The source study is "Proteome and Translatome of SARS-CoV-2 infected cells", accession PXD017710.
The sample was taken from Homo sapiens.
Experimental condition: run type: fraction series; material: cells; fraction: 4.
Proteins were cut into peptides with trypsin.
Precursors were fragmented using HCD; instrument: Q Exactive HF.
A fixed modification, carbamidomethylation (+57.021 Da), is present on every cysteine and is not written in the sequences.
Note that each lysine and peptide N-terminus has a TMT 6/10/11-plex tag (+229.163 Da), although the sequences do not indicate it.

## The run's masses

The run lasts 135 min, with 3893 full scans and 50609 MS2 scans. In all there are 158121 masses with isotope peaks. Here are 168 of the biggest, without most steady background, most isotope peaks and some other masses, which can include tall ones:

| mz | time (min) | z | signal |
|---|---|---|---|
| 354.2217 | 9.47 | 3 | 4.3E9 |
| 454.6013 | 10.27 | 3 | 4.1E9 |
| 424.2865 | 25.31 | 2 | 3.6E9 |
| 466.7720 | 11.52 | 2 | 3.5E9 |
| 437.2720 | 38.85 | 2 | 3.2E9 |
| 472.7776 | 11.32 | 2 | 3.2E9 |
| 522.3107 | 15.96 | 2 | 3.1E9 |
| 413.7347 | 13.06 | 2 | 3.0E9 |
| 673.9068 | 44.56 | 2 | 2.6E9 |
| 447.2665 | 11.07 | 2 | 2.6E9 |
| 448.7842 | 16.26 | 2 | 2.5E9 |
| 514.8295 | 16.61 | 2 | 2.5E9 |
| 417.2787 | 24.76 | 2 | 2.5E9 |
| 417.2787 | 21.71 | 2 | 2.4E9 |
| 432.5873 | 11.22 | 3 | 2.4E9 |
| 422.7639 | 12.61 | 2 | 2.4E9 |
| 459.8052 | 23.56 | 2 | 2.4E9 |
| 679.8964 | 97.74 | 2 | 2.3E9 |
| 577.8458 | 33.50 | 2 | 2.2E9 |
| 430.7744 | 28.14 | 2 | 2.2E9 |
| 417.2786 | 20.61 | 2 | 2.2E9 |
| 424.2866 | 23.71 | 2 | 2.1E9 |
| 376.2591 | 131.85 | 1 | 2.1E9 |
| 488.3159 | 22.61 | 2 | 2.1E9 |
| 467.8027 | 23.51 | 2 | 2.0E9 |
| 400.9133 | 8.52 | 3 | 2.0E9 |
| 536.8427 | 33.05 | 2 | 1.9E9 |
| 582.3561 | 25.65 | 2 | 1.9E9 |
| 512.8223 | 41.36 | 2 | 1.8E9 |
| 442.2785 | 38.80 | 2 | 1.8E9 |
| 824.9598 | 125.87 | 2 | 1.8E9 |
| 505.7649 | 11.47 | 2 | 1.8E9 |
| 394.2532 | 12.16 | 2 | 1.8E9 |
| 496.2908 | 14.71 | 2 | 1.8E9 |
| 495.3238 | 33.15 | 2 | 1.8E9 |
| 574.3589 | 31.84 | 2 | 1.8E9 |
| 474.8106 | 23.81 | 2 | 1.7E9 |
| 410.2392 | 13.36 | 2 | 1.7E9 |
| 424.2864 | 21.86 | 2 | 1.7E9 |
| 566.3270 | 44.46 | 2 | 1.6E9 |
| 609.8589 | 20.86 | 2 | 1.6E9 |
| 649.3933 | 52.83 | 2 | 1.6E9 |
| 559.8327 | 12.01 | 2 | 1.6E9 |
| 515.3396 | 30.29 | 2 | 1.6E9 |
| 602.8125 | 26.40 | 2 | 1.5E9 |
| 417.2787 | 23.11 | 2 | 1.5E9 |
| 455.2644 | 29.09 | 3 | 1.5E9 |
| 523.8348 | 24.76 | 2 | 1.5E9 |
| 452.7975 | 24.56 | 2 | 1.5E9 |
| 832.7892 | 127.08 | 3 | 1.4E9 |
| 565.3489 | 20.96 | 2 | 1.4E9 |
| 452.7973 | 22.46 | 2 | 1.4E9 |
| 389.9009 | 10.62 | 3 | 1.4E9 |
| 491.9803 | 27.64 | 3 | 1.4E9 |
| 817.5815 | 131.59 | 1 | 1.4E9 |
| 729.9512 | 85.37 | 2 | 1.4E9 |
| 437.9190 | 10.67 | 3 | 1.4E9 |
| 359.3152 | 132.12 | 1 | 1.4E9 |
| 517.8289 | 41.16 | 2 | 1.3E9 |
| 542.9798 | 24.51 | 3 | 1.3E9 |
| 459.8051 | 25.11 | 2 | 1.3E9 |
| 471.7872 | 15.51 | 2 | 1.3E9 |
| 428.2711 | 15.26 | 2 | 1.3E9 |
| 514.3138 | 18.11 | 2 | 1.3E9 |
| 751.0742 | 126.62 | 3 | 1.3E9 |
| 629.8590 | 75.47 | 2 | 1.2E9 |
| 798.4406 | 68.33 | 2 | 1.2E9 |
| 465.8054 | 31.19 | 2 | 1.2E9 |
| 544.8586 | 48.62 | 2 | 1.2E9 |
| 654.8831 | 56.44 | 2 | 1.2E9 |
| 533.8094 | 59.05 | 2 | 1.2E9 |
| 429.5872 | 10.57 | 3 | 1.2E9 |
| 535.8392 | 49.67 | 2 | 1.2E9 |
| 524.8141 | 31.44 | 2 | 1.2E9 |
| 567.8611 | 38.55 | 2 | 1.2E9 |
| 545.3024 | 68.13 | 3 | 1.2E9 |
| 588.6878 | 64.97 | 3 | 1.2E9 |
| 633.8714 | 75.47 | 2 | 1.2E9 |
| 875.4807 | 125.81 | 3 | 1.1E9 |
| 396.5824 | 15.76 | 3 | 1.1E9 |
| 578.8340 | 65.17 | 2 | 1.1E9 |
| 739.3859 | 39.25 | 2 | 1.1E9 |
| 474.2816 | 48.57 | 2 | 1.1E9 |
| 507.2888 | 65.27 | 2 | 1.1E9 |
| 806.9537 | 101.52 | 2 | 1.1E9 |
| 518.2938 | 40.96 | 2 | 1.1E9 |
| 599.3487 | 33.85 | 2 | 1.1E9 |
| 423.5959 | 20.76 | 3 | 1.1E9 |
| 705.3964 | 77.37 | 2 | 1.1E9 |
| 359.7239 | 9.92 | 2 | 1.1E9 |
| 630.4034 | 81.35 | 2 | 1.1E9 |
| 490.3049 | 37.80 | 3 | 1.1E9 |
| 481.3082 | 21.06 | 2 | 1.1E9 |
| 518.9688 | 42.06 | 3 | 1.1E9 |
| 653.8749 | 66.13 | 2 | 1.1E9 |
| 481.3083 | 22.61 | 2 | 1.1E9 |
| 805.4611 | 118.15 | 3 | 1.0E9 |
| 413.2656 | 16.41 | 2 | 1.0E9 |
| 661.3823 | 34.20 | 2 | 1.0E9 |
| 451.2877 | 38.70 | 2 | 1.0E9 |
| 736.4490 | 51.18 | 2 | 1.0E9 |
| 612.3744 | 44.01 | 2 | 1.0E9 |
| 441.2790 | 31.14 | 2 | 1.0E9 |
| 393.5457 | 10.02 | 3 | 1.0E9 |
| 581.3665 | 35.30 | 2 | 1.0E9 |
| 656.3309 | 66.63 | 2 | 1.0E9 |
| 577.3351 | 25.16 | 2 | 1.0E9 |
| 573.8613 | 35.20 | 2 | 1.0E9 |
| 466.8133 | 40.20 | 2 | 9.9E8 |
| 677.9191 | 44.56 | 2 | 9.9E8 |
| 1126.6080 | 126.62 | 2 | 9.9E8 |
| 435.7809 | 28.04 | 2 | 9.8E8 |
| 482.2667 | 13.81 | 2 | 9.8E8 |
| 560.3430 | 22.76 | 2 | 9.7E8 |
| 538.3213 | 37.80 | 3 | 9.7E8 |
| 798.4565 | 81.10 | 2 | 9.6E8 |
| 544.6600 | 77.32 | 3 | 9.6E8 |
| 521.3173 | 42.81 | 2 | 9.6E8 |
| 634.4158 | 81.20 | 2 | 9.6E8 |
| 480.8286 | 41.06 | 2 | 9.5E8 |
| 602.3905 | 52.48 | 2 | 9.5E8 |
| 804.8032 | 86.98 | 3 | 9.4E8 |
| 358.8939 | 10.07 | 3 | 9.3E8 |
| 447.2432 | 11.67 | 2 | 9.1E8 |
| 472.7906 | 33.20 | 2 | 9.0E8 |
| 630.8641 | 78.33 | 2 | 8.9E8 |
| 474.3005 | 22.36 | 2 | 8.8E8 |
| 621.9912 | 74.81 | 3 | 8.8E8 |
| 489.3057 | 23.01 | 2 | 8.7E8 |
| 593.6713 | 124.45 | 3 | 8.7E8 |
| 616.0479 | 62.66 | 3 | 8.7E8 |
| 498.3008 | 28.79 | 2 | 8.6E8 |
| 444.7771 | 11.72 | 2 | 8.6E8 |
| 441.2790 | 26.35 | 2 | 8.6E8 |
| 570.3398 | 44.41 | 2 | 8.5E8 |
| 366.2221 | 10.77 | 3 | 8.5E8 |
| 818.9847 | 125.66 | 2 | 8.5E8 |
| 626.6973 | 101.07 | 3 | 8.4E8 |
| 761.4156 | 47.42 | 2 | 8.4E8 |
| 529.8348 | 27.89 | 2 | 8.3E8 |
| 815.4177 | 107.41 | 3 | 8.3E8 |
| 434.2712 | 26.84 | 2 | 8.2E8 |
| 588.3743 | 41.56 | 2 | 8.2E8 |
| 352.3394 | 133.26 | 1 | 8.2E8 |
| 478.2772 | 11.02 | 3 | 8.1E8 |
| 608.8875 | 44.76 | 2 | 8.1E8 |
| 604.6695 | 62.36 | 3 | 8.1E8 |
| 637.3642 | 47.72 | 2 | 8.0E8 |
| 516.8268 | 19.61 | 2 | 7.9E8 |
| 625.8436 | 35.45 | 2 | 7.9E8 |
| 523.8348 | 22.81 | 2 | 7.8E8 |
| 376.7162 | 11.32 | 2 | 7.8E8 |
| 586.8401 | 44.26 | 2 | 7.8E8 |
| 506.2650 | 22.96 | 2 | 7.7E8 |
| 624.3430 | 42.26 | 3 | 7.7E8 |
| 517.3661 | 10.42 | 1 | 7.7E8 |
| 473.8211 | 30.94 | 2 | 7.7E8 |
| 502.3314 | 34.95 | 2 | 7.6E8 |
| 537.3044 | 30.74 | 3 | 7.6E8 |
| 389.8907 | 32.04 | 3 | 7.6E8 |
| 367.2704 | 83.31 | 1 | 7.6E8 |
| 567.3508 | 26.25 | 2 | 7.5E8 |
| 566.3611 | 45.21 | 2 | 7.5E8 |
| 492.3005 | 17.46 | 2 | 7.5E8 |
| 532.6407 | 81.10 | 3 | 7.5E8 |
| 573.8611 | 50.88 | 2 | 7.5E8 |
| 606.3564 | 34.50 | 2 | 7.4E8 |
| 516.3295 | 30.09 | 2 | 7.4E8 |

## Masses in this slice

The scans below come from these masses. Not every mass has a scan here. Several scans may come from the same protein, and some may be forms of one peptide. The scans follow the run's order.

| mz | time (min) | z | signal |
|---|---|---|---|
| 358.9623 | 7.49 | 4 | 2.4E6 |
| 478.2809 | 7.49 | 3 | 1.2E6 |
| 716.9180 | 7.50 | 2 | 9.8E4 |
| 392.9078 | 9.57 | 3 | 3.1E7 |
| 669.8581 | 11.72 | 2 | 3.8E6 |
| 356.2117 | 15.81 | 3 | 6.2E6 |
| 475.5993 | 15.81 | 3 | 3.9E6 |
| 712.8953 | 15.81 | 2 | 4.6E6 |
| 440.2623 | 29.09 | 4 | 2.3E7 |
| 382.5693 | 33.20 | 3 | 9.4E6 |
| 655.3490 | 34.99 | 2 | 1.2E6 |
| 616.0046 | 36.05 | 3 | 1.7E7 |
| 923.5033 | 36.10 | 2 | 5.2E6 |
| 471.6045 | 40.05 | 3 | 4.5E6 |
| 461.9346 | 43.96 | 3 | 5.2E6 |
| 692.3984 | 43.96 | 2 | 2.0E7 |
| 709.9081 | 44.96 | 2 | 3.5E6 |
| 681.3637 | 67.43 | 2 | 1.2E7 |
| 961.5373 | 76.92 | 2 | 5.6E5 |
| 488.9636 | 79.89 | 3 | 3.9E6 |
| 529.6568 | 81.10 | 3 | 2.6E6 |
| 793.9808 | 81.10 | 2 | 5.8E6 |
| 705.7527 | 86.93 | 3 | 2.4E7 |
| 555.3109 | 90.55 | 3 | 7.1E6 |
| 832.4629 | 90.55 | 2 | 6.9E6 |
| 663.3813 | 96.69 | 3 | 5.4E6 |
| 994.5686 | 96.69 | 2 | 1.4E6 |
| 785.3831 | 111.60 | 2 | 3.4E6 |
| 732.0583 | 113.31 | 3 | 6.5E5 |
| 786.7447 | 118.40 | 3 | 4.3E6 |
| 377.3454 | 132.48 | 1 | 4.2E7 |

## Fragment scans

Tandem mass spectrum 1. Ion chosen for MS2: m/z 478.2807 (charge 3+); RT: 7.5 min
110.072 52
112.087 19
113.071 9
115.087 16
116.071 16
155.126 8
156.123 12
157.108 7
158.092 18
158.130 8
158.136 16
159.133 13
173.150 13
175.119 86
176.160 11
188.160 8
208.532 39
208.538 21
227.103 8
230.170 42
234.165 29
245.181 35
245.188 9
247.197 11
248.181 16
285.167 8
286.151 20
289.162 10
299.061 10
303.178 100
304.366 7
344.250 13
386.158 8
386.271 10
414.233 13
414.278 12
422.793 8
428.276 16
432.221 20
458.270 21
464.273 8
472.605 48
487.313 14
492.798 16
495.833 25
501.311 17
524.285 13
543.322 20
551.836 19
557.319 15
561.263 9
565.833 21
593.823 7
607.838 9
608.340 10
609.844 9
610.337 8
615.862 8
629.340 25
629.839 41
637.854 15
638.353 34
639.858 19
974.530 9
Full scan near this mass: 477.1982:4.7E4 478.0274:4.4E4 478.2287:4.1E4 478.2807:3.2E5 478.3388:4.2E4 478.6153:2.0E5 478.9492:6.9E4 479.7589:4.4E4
Peak labels: 175.119 (y1); 303.178 (y2); 432.221 (y3); 561.263 (y4); 524.285 (y6++); 386.271 (b1); 501.311 (b4++); 565.833 (b5++); 157.108 (y1-H2O); 158.092 (y1-NH3); 285.167 (y2-H2O); 286.151 (y2-NH3); 428.276 (b3-NH3++); 492.798 (b4-NH3++); 557.319 (b5-NH3++); 472.605 (precursor-NH3+++); 112.087 (R-NH3 immonium); 230.170 (whole tag)
Call: RKEEEQR
Assignment confidence: highly likely
Protein: UBX domain-containing protein 4 (UBXN4, Q92575)

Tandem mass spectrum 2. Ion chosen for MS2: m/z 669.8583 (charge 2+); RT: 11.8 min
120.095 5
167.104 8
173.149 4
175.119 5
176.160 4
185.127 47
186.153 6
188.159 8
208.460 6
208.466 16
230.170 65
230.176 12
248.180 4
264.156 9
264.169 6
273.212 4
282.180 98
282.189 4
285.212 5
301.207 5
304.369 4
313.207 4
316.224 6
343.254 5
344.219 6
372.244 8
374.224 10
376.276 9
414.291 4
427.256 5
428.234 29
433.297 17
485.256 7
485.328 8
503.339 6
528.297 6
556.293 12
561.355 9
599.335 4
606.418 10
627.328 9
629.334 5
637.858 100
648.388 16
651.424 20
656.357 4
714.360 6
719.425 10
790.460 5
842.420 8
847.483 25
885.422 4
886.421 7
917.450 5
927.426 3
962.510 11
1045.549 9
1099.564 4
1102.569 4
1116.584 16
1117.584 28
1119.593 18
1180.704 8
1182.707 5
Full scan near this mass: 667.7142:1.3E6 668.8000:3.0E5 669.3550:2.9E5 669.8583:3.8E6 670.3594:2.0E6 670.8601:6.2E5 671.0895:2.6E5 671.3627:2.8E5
Peak labels: 376.276 (y1); 433.297 (y2); 561.355 (y3); 648.388 (y4); 719.425 (y5); 790.460 (y6); 847.483 (y7); 962.510 (y8); 428.234 (b2-CH4SO); 485.256 (b3-CH4SO); 556.293 (b4-CH4SO); 627.328 (b5-CH4SO); 714.360 (b6-CH4SO); 842.420 (b7-CH4SO); 637.858 (precursor-CH4SO++); 230.170 (whole tag)
Call: M[+15.9949]DGAASQGK
Assignment confidence: highly likely
Protein: GTP-binding protein Rheb (RHEB, Q15382)

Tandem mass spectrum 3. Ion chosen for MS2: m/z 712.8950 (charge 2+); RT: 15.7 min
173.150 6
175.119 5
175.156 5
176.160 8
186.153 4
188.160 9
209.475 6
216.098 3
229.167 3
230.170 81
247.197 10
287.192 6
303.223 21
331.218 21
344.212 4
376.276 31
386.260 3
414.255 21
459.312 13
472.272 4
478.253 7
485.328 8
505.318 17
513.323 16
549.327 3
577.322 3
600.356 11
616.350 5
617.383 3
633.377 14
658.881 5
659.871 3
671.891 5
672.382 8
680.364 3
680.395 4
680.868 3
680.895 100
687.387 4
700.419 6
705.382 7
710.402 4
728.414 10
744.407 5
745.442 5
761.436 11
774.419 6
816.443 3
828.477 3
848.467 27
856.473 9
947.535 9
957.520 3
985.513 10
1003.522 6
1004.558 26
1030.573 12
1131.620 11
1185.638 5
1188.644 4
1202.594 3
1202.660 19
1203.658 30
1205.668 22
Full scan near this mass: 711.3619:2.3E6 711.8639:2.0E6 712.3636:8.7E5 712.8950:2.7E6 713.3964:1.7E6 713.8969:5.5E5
Peak labels: 376.276 (y1); 505.318 (y2); 633.377 (y3); 761.436 (y4); 848.467 (y5); 947.535 (y6); 331.218 (b1); 478.253 (b2); 577.322 (b3); 616.350 (y3-NH3); 744.407 (y4-NH3); 1030.573 (y7-CH4SO); 414.255 (b2-CH4SO); 513.323 (b3-CH4SO); 600.356 (b4-CH4SO); 728.414 (b5-CH4SO); 856.473 (b6-CH4SO); 985.513 (b7-CH4SO); 303.223 (a1); 549.327 (a3); 680.895 (precursor-CH4SO++); 230.170 (whole tag)
Call: TM[+15.9949]VSQQEK
Assignment confidence: almost certain
Protein: ATP-binding cassette sub-family D member 3 (ABCD3, P28288)

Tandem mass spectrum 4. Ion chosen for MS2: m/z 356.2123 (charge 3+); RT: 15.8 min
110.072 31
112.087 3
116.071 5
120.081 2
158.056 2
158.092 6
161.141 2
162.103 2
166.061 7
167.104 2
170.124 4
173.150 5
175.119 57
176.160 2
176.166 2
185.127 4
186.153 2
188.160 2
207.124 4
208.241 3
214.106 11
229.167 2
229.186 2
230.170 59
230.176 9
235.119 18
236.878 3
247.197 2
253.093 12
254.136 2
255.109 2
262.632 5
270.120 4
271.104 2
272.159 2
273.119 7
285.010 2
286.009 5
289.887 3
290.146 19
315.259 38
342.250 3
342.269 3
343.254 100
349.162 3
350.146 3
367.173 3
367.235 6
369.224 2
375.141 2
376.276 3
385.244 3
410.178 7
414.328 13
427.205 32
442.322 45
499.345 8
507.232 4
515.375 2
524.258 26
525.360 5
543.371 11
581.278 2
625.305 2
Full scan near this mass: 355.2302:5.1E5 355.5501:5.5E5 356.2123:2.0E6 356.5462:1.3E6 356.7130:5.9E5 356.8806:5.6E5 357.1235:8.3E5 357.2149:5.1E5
Peak labels: 175.119 (y1); 290.146 (y2); 427.205 (y3); 214.106 (y3++); 524.258 (y4); 262.632 (y4++); 625.305 (y5); 343.254 (b1); 442.322 (b2); 543.371 (b3); 158.092 (y1-NH3); 273.119 (y2-NH3); 410.178 (y3-NH3); 507.232 (y4-NH3); 525.360 (b3-H2O); 315.259 (a1); 414.328 (a2); 515.375 (a3); 207.124 (int PH-CO); 235.119 (int PH); 253.093 (int HD); 350.146 (int PHD); 110.072 (H immonium); 112.087 (R-NH3 immonium); 230.170 (whole tag)
Call: LVTPHDR
Assignment confidence: almost certain
Protein: SHC-transforming protein 1 (SHC1, P29353)

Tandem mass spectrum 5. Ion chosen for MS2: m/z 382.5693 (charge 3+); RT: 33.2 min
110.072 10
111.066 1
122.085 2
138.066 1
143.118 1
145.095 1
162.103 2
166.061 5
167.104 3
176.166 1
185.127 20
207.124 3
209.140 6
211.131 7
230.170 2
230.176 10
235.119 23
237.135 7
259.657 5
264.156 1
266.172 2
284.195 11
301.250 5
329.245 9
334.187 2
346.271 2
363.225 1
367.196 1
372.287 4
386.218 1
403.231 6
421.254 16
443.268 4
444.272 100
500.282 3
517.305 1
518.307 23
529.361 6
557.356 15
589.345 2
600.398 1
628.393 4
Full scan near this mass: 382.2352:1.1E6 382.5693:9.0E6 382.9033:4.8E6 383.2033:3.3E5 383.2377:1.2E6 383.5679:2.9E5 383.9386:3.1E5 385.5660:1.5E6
Peak labels: 518.307 (y4); 259.657 (y4++); 589.345 (y5); 628.393 (b4); 230.170 (whole tag)
Call: DIVALMVR
Assignment confidence: more likely than not
Protein: DNA topoisomerase 2-alpha (TOP2A, P11388), if the peptide is right

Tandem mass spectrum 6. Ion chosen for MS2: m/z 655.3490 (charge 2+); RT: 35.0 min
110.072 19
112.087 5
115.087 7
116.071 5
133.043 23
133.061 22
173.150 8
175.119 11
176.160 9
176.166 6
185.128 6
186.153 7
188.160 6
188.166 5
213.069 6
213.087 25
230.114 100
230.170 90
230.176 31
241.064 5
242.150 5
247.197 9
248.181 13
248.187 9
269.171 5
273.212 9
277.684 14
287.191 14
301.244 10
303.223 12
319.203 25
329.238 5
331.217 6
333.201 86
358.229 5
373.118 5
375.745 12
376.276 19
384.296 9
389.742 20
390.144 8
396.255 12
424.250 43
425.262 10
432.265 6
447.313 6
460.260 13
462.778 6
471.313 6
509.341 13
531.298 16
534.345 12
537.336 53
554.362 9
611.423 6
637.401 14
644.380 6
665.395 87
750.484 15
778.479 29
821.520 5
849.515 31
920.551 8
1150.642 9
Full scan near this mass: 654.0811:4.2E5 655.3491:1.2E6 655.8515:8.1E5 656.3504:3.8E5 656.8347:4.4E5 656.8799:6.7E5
Peak labels: no ion series assigned
Call: unassigned

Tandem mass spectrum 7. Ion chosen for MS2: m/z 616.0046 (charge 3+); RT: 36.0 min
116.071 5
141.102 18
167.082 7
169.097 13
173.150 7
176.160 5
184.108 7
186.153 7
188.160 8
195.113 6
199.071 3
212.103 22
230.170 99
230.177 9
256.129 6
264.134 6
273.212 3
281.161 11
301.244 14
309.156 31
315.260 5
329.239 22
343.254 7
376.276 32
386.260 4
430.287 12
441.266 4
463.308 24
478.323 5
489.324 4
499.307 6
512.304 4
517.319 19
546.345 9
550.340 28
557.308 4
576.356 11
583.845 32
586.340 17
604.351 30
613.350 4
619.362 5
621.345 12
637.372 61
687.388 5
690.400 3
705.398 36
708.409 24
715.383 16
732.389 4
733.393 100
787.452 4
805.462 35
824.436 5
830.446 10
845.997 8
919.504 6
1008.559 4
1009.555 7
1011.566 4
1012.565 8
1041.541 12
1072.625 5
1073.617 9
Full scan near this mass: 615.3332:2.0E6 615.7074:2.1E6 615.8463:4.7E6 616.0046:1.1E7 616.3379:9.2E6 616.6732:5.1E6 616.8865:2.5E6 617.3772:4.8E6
Peak labels: 376.276 (y1); 463.308 (y2); 550.340 (y3); 637.372 (y4); 708.409 (y5); 805.462 (y6); 919.504 (y7); 557.308 (y9++); 329.239 (b1); 430.287 (b2); 517.319 (b3); 604.351 (b4); 733.393 (b5); 830.446 (b6); 1041.541 (b8); 619.362 (y4-H2O); 690.400 (y5-H2O); 787.452 (y6-H2O); 499.307 (b3-H2O); 586.340 (b4-H2O); 715.383 (b5-H2O); 301.244 (a1); 489.324 (a3); 576.356 (a4); 705.398 (a5); 141.102 (int PA-CO); 169.097 (int PA); 184.108 (int PN-CO); 195.113 (int PP); 212.103 (int PN); 256.129 (int PAS); 309.156 (int PPN); 230.170 (whole tag)
Call: VTSSEPPNPASSSK
Assignment confidence: almost certain
Protein: UBX domain-containing protein 4 (UBXN4, Q92575)

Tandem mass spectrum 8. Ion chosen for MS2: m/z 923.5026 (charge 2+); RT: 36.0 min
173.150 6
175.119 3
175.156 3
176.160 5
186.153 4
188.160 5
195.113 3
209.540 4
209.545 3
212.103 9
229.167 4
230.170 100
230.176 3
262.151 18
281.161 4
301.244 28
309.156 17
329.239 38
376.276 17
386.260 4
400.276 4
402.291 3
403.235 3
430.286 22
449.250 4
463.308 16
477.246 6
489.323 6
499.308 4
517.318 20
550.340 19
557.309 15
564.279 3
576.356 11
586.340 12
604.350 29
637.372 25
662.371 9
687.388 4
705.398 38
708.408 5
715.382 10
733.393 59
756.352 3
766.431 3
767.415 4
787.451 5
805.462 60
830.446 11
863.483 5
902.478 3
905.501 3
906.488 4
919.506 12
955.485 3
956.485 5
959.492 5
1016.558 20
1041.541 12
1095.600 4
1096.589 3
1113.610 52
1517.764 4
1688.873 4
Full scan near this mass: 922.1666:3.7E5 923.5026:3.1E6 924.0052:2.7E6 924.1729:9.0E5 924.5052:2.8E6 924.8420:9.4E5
The same neutral mass as scan 7, at another charge and at about the same time. Shared peaks include that scan's y1, y2, y3, y4, y5, y6, y7 and y9++.
Peak labels: 376.276 (y1); 463.308 (y2); 550.340 (y3); 637.372 (y4); 708.408 (y5); 805.462 (y6); 919.506 (y7); 1016.558 (y8); 1113.610 (y9); 557.309 (y9++); 1517.764 (y13); 329.239 (b1); 430.286 (b2); 517.318 (b3); 604.350 (b4); 733.393 (b5); 830.446 (b6); 1041.541 (b8); 787.451 (y6-H2O); 902.478 (y7-NH3); 1095.600 (y9-H2O); 1096.589 (y9-NH3); 499.308 (b3-H2O); 586.340 (b4-H2O); 715.382 (b5-H2O); 301.244 (a1); 402.291 (a2); 489.323 (a3); 576.356 (a4); 705.398 (a5); 195.113 (int PP); 212.103 (int PN); 309.156 (int PPN); 477.246 (int PPNPA); 564.279 (int PPNPAS); 230.170 (whole tag)
Call: VTSSEPPNPASSSK
Assignment confidence: almost certain
Protein: UBX domain-containing protein 4 (UBXN4, Q92575)

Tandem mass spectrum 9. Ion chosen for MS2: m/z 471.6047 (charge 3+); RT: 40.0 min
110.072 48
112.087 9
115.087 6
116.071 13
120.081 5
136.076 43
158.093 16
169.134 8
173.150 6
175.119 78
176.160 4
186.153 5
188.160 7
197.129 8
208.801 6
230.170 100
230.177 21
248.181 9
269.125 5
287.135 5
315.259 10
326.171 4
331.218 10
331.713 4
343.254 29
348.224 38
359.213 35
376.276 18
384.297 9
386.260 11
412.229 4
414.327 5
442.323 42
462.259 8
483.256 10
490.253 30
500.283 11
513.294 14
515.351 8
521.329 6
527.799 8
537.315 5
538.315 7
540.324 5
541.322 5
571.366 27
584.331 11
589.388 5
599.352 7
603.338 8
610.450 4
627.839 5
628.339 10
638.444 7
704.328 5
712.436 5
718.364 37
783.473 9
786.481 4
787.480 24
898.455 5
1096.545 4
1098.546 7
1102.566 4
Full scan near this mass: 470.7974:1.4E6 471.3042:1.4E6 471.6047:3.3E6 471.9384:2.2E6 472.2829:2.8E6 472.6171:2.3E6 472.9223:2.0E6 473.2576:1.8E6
Peak labels: 175.119 (y1); 348.224 (y3++); 527.799 (y6++); 359.213 (b1); 490.253 (b2); 603.338 (b3); 718.364 (b4); 158.093 (y1-NH3); 515.351 (y2-NH3); 331.218 (a1); 462.259 (a2); 112.087 (R-NH3 immonium); 136.076 (Y immonium); 230.170 (whole tag)
Call: EMLDYKR
Assignment confidence: highly likely
Protein: UBX domain-containing protein 4 (UBXN4, Q92575)

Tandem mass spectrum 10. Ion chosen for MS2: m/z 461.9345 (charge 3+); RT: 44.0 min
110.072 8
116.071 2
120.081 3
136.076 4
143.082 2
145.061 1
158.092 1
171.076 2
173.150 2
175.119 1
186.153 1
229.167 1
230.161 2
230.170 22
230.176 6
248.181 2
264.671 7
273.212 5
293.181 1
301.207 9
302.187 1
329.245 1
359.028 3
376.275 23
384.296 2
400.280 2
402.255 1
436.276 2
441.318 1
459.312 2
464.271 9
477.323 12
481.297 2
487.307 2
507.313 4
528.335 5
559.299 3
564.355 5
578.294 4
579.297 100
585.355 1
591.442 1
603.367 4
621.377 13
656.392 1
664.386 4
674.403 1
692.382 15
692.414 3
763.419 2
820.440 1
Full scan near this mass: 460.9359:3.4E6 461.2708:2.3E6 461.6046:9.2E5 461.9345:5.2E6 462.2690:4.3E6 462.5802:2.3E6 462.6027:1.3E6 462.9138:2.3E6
Peak labels: 376.275 (y1); 477.323 (y2); 564.355 (y3); 621.377 (y4); 692.414 (y5); 301.207 (b1); 464.271 (b2); 579.297 (b3); 692.382 (b4); 763.419 (b5); 820.440 (b6); 459.312 (y2-H2O); 230.161 (y2-H2O++); 603.367 (y4-H2O); 302.187 (y4-H2O++); 674.403 (y5-H2O); 273.212 (a1); 436.276 (a2); 664.386 (a4); 145.061 (int GS); 136.076 (Y immonium); 230.170 (whole tag)
Call: AYDIAGSTK
Assignment confidence: almost certain
Protein: DNA topoisomerase 2-alpha (TOP2A, P11388)

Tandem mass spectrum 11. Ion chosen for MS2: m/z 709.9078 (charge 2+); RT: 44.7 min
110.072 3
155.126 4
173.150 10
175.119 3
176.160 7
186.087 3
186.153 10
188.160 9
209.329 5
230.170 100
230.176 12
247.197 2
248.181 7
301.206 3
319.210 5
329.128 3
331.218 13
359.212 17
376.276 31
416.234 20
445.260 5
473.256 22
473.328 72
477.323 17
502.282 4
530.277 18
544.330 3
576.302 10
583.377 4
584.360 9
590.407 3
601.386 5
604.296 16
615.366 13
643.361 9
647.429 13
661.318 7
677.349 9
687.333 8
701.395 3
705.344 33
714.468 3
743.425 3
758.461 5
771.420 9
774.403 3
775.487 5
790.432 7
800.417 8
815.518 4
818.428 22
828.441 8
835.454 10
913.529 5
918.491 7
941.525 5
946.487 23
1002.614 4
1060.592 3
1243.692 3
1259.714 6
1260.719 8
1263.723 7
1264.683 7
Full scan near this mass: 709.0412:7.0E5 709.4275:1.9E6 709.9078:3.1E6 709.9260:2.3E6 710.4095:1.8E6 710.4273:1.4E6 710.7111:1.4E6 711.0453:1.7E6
Peak labels: 376.276 (y1); 473.328 (y2); 601.386 (y3); 714.468 (y4); 815.518 (y5); 359.212 (b1); 473.256 (b2); 604.296 (b3); 705.344 (b4); 818.428 (b5); 946.487 (b6); 583.377 (y3-H2O); 584.360 (y3-NH3); 687.333 (b4-H2O); 800.417 (b5-H2O); 331.218 (a1); 445.260 (a2); 576.302 (a3); 677.349 (a4); 790.432 (a5); 918.491 (a6); 701.395 (precursor-NH3++); 230.170 (whole tag)
Call: ENMTLQPK
Assignment confidence: almost certain
Protein: DNA topoisomerase 2-alpha (TOP2A, P11388) (or a close relative)

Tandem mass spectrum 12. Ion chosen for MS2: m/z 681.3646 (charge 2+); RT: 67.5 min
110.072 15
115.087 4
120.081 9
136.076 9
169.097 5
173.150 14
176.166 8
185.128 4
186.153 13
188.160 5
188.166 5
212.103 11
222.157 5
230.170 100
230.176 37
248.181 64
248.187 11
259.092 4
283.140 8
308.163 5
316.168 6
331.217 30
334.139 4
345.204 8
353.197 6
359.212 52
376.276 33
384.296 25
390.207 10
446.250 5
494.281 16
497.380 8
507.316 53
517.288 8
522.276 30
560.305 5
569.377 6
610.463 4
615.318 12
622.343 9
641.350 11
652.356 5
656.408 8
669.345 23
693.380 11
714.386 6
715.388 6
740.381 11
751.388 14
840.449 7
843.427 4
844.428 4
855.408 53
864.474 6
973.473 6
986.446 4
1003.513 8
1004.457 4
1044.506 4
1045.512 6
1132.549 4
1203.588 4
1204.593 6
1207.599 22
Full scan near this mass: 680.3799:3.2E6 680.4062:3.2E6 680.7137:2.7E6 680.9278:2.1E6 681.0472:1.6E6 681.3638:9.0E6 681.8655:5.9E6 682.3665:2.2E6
Peak labels: 376.276 (y1); 507.316 (y2); 622.343 (y3); 693.380 (y4); 840.449 (y5); 1003.513 (y6); 359.212 (b1); 522.276 (b2); 669.345 (b3); 740.381 (b4); 855.408 (b5); 986.446 (b6); 331.217 (a1); 494.281 (a2); 641.350 (a3); 334.139 (int FAD); 120.081 (F immonium); 136.076 (Y immonium); 230.170 (whole tag)
Call: EYFADMK
Assignment confidence: almost certain
Protein: DNA topoisomerase 2-alpha (TOP2A, P11388)

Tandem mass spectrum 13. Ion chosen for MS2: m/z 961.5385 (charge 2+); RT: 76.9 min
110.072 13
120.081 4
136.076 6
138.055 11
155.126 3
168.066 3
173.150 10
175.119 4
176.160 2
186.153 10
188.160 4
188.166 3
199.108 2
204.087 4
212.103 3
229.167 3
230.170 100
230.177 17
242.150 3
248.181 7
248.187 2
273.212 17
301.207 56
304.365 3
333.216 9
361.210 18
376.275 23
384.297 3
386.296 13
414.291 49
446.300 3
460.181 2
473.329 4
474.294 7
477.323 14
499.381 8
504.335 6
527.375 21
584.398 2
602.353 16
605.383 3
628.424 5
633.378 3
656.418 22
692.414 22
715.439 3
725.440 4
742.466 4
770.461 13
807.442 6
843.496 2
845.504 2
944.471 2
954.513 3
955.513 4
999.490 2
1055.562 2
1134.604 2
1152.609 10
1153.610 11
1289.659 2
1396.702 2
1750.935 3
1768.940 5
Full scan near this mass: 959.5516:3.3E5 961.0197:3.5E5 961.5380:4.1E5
Peak labels: 376.275 (y1); 477.323 (y2); 605.383 (y3); 692.414 (y4); 807.442 (y5); 954.513 (y6); 1055.562 (y7); 1152.609 (y8); 301.207 (b1); 414.291 (b2); 527.375 (b3); 656.418 (b4); 770.461 (b5); 1134.604 (y8-H2O); 273.212 (a1); 386.296 (a2); 499.381 (a3); 628.424 (a4); 742.466 (a5); 199.108 (int PT); 212.103 (int NP); 120.081 (F immonium); 230.170 (whole tag); 1153.610 (y8 13C)
Call: ALIENPTFDSQTK
Assignment confidence: almost certain
Protein: DNA topoisomerase 2-alpha (TOP2A, P11388)

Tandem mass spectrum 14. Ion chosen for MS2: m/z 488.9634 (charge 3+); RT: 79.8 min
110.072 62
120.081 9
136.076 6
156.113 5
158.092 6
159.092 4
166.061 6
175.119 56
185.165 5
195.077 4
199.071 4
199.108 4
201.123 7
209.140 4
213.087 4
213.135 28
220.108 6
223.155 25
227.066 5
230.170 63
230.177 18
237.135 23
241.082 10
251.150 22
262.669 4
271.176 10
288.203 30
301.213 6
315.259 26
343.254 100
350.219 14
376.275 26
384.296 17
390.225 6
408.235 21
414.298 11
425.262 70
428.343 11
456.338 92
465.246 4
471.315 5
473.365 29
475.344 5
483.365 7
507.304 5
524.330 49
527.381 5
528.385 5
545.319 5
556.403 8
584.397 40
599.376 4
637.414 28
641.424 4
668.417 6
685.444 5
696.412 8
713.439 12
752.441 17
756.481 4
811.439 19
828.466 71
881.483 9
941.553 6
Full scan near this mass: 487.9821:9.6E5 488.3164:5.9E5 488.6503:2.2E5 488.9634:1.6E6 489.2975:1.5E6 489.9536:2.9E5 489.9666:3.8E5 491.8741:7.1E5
Peak labels: 175.119 (y1); 288.203 (y2); 425.262 (y3); 213.135 (y3++); 524.330 (y4); 262.669 (y4++); 637.414 (y5); 752.441 (y6); 881.483 (y7); 343.254 (b1); 456.338 (b2); 584.397 (b3); 713.439 (b4); 828.466 (b5); 941.553 (b6); 158.092 (y1-NH3); 271.176 (y2-NH3); 408.235 (y3-NH3); 507.304 (y4-NH3); 696.412 (b4-NH3); 811.439 (b5-NH3); 315.259 (a1); 428.343 (a2); 556.403 (a3); 685.444 (a4); 209.140 (int VH-CO); 223.155 (int HI-CO); 237.135 (int VH); 251.150 (int HI); 350.219 (int LVH); 465.246 (int DLVH); 110.072 (H immonium); 230.170 (whole tag)
Call: LLQEDLVHIR
Assignment confidence: almost certain
Protein: Pleckstrin homology domain-containing family A member 7 (PLEKHA7, Q6IQ23)

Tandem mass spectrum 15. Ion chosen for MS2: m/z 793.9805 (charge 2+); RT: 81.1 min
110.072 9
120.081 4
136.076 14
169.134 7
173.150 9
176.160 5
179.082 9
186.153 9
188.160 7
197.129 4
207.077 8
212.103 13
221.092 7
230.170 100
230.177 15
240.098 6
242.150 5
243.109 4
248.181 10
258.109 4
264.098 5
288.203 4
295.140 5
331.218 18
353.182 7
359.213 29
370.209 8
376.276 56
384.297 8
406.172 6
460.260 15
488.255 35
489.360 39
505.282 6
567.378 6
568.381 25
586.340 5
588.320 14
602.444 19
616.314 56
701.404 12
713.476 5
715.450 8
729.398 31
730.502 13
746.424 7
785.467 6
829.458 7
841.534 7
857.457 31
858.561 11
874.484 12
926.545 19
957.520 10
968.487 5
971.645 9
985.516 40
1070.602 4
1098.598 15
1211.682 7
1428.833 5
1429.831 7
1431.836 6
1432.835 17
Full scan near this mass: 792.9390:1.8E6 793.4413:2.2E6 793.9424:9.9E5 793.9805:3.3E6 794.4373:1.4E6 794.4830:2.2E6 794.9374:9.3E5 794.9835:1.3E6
Peak labels: 376.276 (y1); 489.360 (y2); 602.444 (y3); 730.502 (y4); 858.561 (y5); 971.645 (y6); 359.213 (b1); 488.255 (b2); 616.314 (b3); 729.398 (b4); 857.457 (b5); 985.516 (b6); 1098.598 (b7); 1211.682 (b8); 713.476 (y4-NH3); 841.534 (y5-NH3); 968.487 (b6-NH3); 331.218 (a1); 460.260 (a2); 588.320 (a3); 701.404 (a4); 829.458 (a5); 957.520 (a6); 1070.602 (a7); 785.467 (precursor-NH3++); 240.098 (int EQ-H2O); 242.150 (int QL); 258.109 (int EQ); 370.209 (int QLQ); 230.170 (whole tag)
Call: EEQLQQILK
Assignment confidence: almost certain
Protein: CDK-activating kinase assembly factor MAT1 (MNAT1, P51948)

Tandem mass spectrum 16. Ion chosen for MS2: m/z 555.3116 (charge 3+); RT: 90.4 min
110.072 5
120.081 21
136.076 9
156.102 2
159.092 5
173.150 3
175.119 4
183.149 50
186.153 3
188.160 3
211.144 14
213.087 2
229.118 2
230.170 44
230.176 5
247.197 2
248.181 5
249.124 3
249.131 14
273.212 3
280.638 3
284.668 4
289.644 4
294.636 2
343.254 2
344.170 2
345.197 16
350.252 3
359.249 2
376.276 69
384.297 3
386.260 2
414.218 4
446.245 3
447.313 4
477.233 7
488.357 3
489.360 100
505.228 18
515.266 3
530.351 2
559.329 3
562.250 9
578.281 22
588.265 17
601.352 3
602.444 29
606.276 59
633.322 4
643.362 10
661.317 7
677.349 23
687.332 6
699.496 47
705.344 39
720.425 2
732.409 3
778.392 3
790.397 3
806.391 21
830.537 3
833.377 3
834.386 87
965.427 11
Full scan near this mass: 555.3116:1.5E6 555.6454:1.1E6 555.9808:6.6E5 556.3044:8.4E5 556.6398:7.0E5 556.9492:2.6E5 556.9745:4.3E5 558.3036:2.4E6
Peak labels: 376.276 (y1); 489.360 (y2); 602.444 (y3); 699.496 (y4); 350.252 (y4++); 830.537 (y5); 345.197 (b1); 505.228 (b2); 606.276 (b3); 705.344 (b4); 834.386 (b5); 965.427 (b6); 359.249 (y1-NH3); 588.265 (b3-H2O); 687.332 (b4-H2O); 477.233 (a2); 578.281 (a3); 677.349 (a4); 806.391 (a5); 183.149 (int PI-CO); 211.144 (int PI); 229.118 (int VE); 230.170 (whole tag)
Call: DCTVEMPILK
Assignment confidence: almost certain
Protein: C-terminal-binding protein 2 (CTBP2, P56545) (or a close relative)

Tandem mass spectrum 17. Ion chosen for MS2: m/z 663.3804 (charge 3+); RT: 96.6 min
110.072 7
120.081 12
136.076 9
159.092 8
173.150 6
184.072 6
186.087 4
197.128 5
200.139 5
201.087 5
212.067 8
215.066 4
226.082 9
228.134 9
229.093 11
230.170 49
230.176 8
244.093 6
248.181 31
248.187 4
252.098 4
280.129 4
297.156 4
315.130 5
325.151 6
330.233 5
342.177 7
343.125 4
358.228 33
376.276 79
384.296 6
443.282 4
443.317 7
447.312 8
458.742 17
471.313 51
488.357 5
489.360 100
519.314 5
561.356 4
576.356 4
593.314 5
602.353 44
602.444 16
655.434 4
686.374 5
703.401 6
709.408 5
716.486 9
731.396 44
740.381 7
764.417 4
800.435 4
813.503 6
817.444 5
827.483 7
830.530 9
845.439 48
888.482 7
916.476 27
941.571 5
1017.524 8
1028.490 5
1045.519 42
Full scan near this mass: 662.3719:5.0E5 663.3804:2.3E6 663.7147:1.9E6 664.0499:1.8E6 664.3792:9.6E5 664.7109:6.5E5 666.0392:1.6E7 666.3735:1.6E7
Peak labels: 376.276 (y1); 489.360 (y2); 602.444 (y3); 716.486 (y4); 830.530 (y5); 358.228 (b1); 471.313 (b2); 602.353 (b3); 731.396 (b4); 845.439 (b5); 916.476 (b6); 1045.519 (b7); 813.503 (y5-NH3); 1028.490 (b7-NH3); 330.233 (a1); 443.317 (a2); 703.401 (a4); 817.444 (a5); 888.482 (a6); 1017.524 (a7); 186.087 (int NA); 200.139 (int IN-CO); 201.087 (int AE); 226.082 (int EN-H2O); 228.134 (int IN); 229.093 (int NN); 244.093 (int EN); 315.130 (int ENA); 342.177 (int INN); 230.170 (whole tag)
Call: QIMENAEINNIIK
Assignment confidence: almost certain
Protein: DNA topoisomerase 2-alpha (TOP2A, P11388) (or a close relative)
Probably co-isolated: TDFFIGGEEGMAEK (3+), giving 576.356 (y3); 593.314 (b3); 740.381 (b4); 764.417 (y5)

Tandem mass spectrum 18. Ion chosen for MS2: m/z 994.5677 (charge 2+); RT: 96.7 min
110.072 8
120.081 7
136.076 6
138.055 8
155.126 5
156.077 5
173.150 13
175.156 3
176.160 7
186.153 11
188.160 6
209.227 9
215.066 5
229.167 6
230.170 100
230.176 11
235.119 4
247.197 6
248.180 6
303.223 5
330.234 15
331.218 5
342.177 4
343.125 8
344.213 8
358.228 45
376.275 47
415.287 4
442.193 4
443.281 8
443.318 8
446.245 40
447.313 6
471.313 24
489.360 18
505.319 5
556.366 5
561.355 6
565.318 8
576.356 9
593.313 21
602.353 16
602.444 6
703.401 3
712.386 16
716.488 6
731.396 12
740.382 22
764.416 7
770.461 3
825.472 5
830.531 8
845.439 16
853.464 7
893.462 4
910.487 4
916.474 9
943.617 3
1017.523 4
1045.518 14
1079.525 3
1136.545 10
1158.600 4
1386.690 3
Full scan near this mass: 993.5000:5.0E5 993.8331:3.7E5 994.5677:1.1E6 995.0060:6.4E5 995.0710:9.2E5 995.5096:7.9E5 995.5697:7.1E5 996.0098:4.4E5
The same neutral mass as scan 17, in a different charge state and at about the same time. Recurring here: scan 17's b5, b6, b7, y1, y2, y3, y4 and y5.
Peak labels: 376.275 (y1); 489.360 (y2); 602.444 (y3); 716.488 (y4); 830.531 (y5); 943.617 (y6); 358.228 (b1); 471.313 (b2); 602.353 (b3); 731.396 (b4); 845.439 (b5); 916.474 (b6); 1045.518 (b7); 1158.600 (b8); 1386.690 (b10); 330.234 (a1); 443.318 (a2); 703.401 (a4); 1017.523 (a7); 342.177 (int INN); 230.170 (whole tag)
Call: QIMENAEINNIIK
Assignment confidence: almost certain
Protein: DNA topoisomerase 2-alpha (TOP2A, P11388) (or a close relative)
Probably co-isolated: TDFFIGGEEGMAEK (2+), giving 446.245 (b2); 505.319 (y2); 576.356 (y3); 593.313 (b3); 740.382 (b4); 764.416 (y5); 853.464 (b5); 893.462 (y6); 910.487 (b6); 1079.525 (y8); 1136.545 (y9)

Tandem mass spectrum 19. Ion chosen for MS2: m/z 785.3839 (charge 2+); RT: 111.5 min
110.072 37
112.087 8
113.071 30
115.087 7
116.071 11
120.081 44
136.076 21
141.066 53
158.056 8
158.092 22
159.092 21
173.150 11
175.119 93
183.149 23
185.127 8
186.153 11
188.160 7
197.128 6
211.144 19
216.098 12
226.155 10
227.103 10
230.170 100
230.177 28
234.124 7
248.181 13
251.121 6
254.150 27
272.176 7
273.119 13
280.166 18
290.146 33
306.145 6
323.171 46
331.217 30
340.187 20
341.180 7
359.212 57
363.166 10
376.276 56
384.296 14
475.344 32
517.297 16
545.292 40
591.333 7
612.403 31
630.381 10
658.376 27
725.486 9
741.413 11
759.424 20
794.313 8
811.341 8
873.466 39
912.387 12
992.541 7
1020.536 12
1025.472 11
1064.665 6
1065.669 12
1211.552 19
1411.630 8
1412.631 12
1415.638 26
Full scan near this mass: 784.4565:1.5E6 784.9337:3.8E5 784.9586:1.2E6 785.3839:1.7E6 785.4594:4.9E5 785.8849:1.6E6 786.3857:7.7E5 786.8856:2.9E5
Peak labels: 175.119 (y1); 290.146 (y2); 811.341 (y6); 912.387 (y7); 1025.472 (y8); 1211.552 (y9); 359.212 (b1); 545.292 (b2); 658.376 (b3); 759.424 (b4); 873.466 (b5); 1020.536 (b6); 158.092 (y1-NH3); 273.119 (y2-NH3); 794.313 (y6-NH3); 741.413 (b4-H2O); 331.217 (a1); 517.297 (a2); 630.381 (a3); 992.541 (a6); 216.098 (int TN); 363.166 (int TNF); 112.087 (R-NH3 immonium); 120.081 (F immonium); 159.092 (W immonium); 230.170 (whole tag)
Call: EWLTNFMEDR
Assignment confidence: almost certain
Protein: DNA topoisomerase 2-alpha (TOP2A, P11388) (or a close relative)

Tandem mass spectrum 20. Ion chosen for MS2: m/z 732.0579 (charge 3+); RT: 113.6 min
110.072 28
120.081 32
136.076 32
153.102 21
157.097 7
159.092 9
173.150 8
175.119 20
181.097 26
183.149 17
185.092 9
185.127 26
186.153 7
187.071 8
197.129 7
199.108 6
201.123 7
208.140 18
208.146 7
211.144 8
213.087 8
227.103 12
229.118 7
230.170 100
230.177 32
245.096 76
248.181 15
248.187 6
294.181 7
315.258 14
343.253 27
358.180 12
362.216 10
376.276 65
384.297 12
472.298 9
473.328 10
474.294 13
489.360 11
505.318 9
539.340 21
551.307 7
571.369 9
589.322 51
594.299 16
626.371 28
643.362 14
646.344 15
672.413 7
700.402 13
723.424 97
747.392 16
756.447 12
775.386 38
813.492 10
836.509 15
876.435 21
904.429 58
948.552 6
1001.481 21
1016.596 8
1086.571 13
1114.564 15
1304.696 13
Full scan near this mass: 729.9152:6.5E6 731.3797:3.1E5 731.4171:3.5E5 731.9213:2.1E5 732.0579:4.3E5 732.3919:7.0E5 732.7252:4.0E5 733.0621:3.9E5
Peak labels: 376.276 (y1); 539.340 (y2); 626.371 (y3); 723.424 (y4); 362.216 (y4++); 836.509 (y5); 343.253 (b1); 474.294 (b2); 589.322 (b3); 646.344 (b4); 775.386 (b5); 904.429 (b6); 1001.481 (b7); 1114.564 (b8); 1016.596 (y7-CH4SO); 315.258 (a1); 747.392 (a5); 876.435 (a6); 1086.571 (a8); 157.097 (int PS-CO); 183.149 (int PL-CO); 185.092 (int PS); 187.071 (int GE); 199.108 (int EP-CO); 211.144 (int PL); 227.103 (int EP); 245.096 (int PM[+15.9949]); 358.180 (int LPM[+15.9949]); 136.076 (Y immonium); 230.170 (whole tag)
Call: LMDGEEPLPM[+15.9949]LPSYK
Assignment confidence: almost certain
Protein: DNA topoisomerase 2-alpha (TOP2A, P11388)

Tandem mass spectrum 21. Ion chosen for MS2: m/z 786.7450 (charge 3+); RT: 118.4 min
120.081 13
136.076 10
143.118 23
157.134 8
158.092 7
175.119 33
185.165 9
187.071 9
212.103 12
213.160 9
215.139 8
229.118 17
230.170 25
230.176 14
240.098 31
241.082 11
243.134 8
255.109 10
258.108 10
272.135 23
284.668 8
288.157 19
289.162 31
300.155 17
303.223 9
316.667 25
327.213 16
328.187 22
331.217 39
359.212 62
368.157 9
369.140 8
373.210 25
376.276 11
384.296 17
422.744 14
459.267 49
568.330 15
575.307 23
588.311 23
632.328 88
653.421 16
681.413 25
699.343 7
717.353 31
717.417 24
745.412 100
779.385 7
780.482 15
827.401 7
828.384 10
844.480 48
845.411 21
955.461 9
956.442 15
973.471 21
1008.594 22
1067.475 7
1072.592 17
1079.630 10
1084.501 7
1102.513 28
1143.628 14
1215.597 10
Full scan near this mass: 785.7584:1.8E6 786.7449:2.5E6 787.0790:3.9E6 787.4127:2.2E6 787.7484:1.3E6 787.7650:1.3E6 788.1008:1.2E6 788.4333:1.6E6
Peak labels: 175.119 (y1); 289.162 (y2); 459.267 (y4); 588.311 (y5); 717.353 (y6); 845.411 (y7); 973.471 (y8); 1102.513 (y9); 1215.597 (y10); 331.217 (b1); 575.307 (b3); 632.328 (b4); 745.412 (b5); 844.480 (b6); 1072.592 (b8); 1143.628 (b9); 158.092 (y1-NH3); 272.135 (y2-NH3); 699.343 (y6-H2O); 827.401 (y7-H2O); 828.384 (y7-NH3); 955.461 (y8-H2O); 956.442 (y8-NH3); 1084.501 (y9-H2O); 568.330 (b4-CH4SO); 681.413 (b5-CH4SO); 780.482 (b6-CH4SO); 1008.594 (b8-CH4SO); 1079.630 (b9-CH4SO); 303.223 (a1); 717.417 (a5); 185.165 (int IV-CO); 187.071 (int DA); 213.160 (int IV); 215.139 (int LE-CO); 229.118 (int LD); 240.098 (int EQ-H2O); 243.134 (int LE); 258.108 (int EQ); 300.155 (int LDA); 328.187 (int VLD); 230.170 (whole tag)
Call: TPM[+15.9949]GIVLDALEQQEEGINR
Assignment confidence: almost certain
Protein: PRA1 family protein 3 (ARL6IP5, O75915)

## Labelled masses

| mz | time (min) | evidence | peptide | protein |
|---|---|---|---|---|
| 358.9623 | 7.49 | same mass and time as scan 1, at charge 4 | RKEEEQR | UBXN4 |
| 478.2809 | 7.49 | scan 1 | RKEEEQR | UBXN4 |
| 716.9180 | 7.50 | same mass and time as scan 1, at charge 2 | RKEEEQR | UBXN4 |
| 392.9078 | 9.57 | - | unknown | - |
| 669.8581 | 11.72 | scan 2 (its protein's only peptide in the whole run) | M[+15.9949]DGAASQGK | RHEB (rests on one peptide) |
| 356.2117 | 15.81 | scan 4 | LVTPHDR | SHC1 |
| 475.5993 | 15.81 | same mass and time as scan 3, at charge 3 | TM[+15.9949]VSQQEK | ABCD3 |
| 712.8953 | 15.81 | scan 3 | TM[+15.9949]VSQQEK | ABCD3 |
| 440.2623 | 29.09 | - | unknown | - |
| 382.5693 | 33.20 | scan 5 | DIVALMVR (uncertain) | TOP2A, if the peptide is right |
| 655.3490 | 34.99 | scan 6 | unknown | - |
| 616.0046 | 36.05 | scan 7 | VTSSEPPNPASSSK | UBXN4 |
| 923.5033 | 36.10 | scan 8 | VTSSEPPNPASSSK | UBXN4 |
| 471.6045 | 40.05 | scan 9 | EMLDYKR | UBXN4 |
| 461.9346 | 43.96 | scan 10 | AYDIAGSTK | TOP2A |
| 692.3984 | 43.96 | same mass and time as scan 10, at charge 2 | AYDIAGSTK | TOP2A |
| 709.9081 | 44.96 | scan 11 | ENMTLQPK | TOP2A (or a close relative) |
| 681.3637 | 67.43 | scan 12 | EYFADMK | TOP2A |
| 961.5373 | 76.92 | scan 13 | ALIENPTFDSQTK | TOP2A |
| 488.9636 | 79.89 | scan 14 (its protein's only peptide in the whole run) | LLQEDLVHIR | PLEKHA7 (rests on one peptide) |
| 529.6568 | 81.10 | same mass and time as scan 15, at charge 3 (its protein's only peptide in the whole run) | EEQLQQILK | MNAT1 (rests on one peptide) |
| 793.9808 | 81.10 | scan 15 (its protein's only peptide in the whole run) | EEQLQQILK | MNAT1 (rests on one peptide) |
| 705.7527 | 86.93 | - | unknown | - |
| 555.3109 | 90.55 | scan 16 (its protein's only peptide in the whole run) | DCTVEMPILK | CTBP2 (or a close relative) (rests on one peptide) |
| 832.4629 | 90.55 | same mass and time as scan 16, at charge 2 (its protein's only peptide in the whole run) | DCTVEMPILK | CTBP2 (or a close relative) (rests on one peptide) |
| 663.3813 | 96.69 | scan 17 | QIMENAEINNIIK | TOP2A (or a close relative) |
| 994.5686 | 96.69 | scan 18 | QIMENAEINNIIK | TOP2A (or a close relative) |
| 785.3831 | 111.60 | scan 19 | EWLTNFMEDR | TOP2A (or a close relative) |
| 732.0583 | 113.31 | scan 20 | LMDGEEPLPM[+15.9949]LPSYK | TOP2A |
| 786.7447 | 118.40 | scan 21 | TPM[+15.9949]GIVLDALEQQEEGINR | ARL6IP5 |
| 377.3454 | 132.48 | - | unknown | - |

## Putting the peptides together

- Scans 1, 7, 8 and 9: 3 peptides of UBX domain-containing protein 4 (UBXN4, Q92575). These scans cover residues 214-220, 234-240 and 446-459 of its 508 residues.
- Scans 10, 11, 12, 13, 17, 18, 19 and 20: 7 peptides of DNA topoisomerase 2-alpha (TOP2A, P11388). These scans cover residues 243-251, 366-386, 500-512, 626-632, 663-672 and 879-893 of its 1531 residues. 3 of the peptides could also come from a close relative. Scan 5 may belong here too.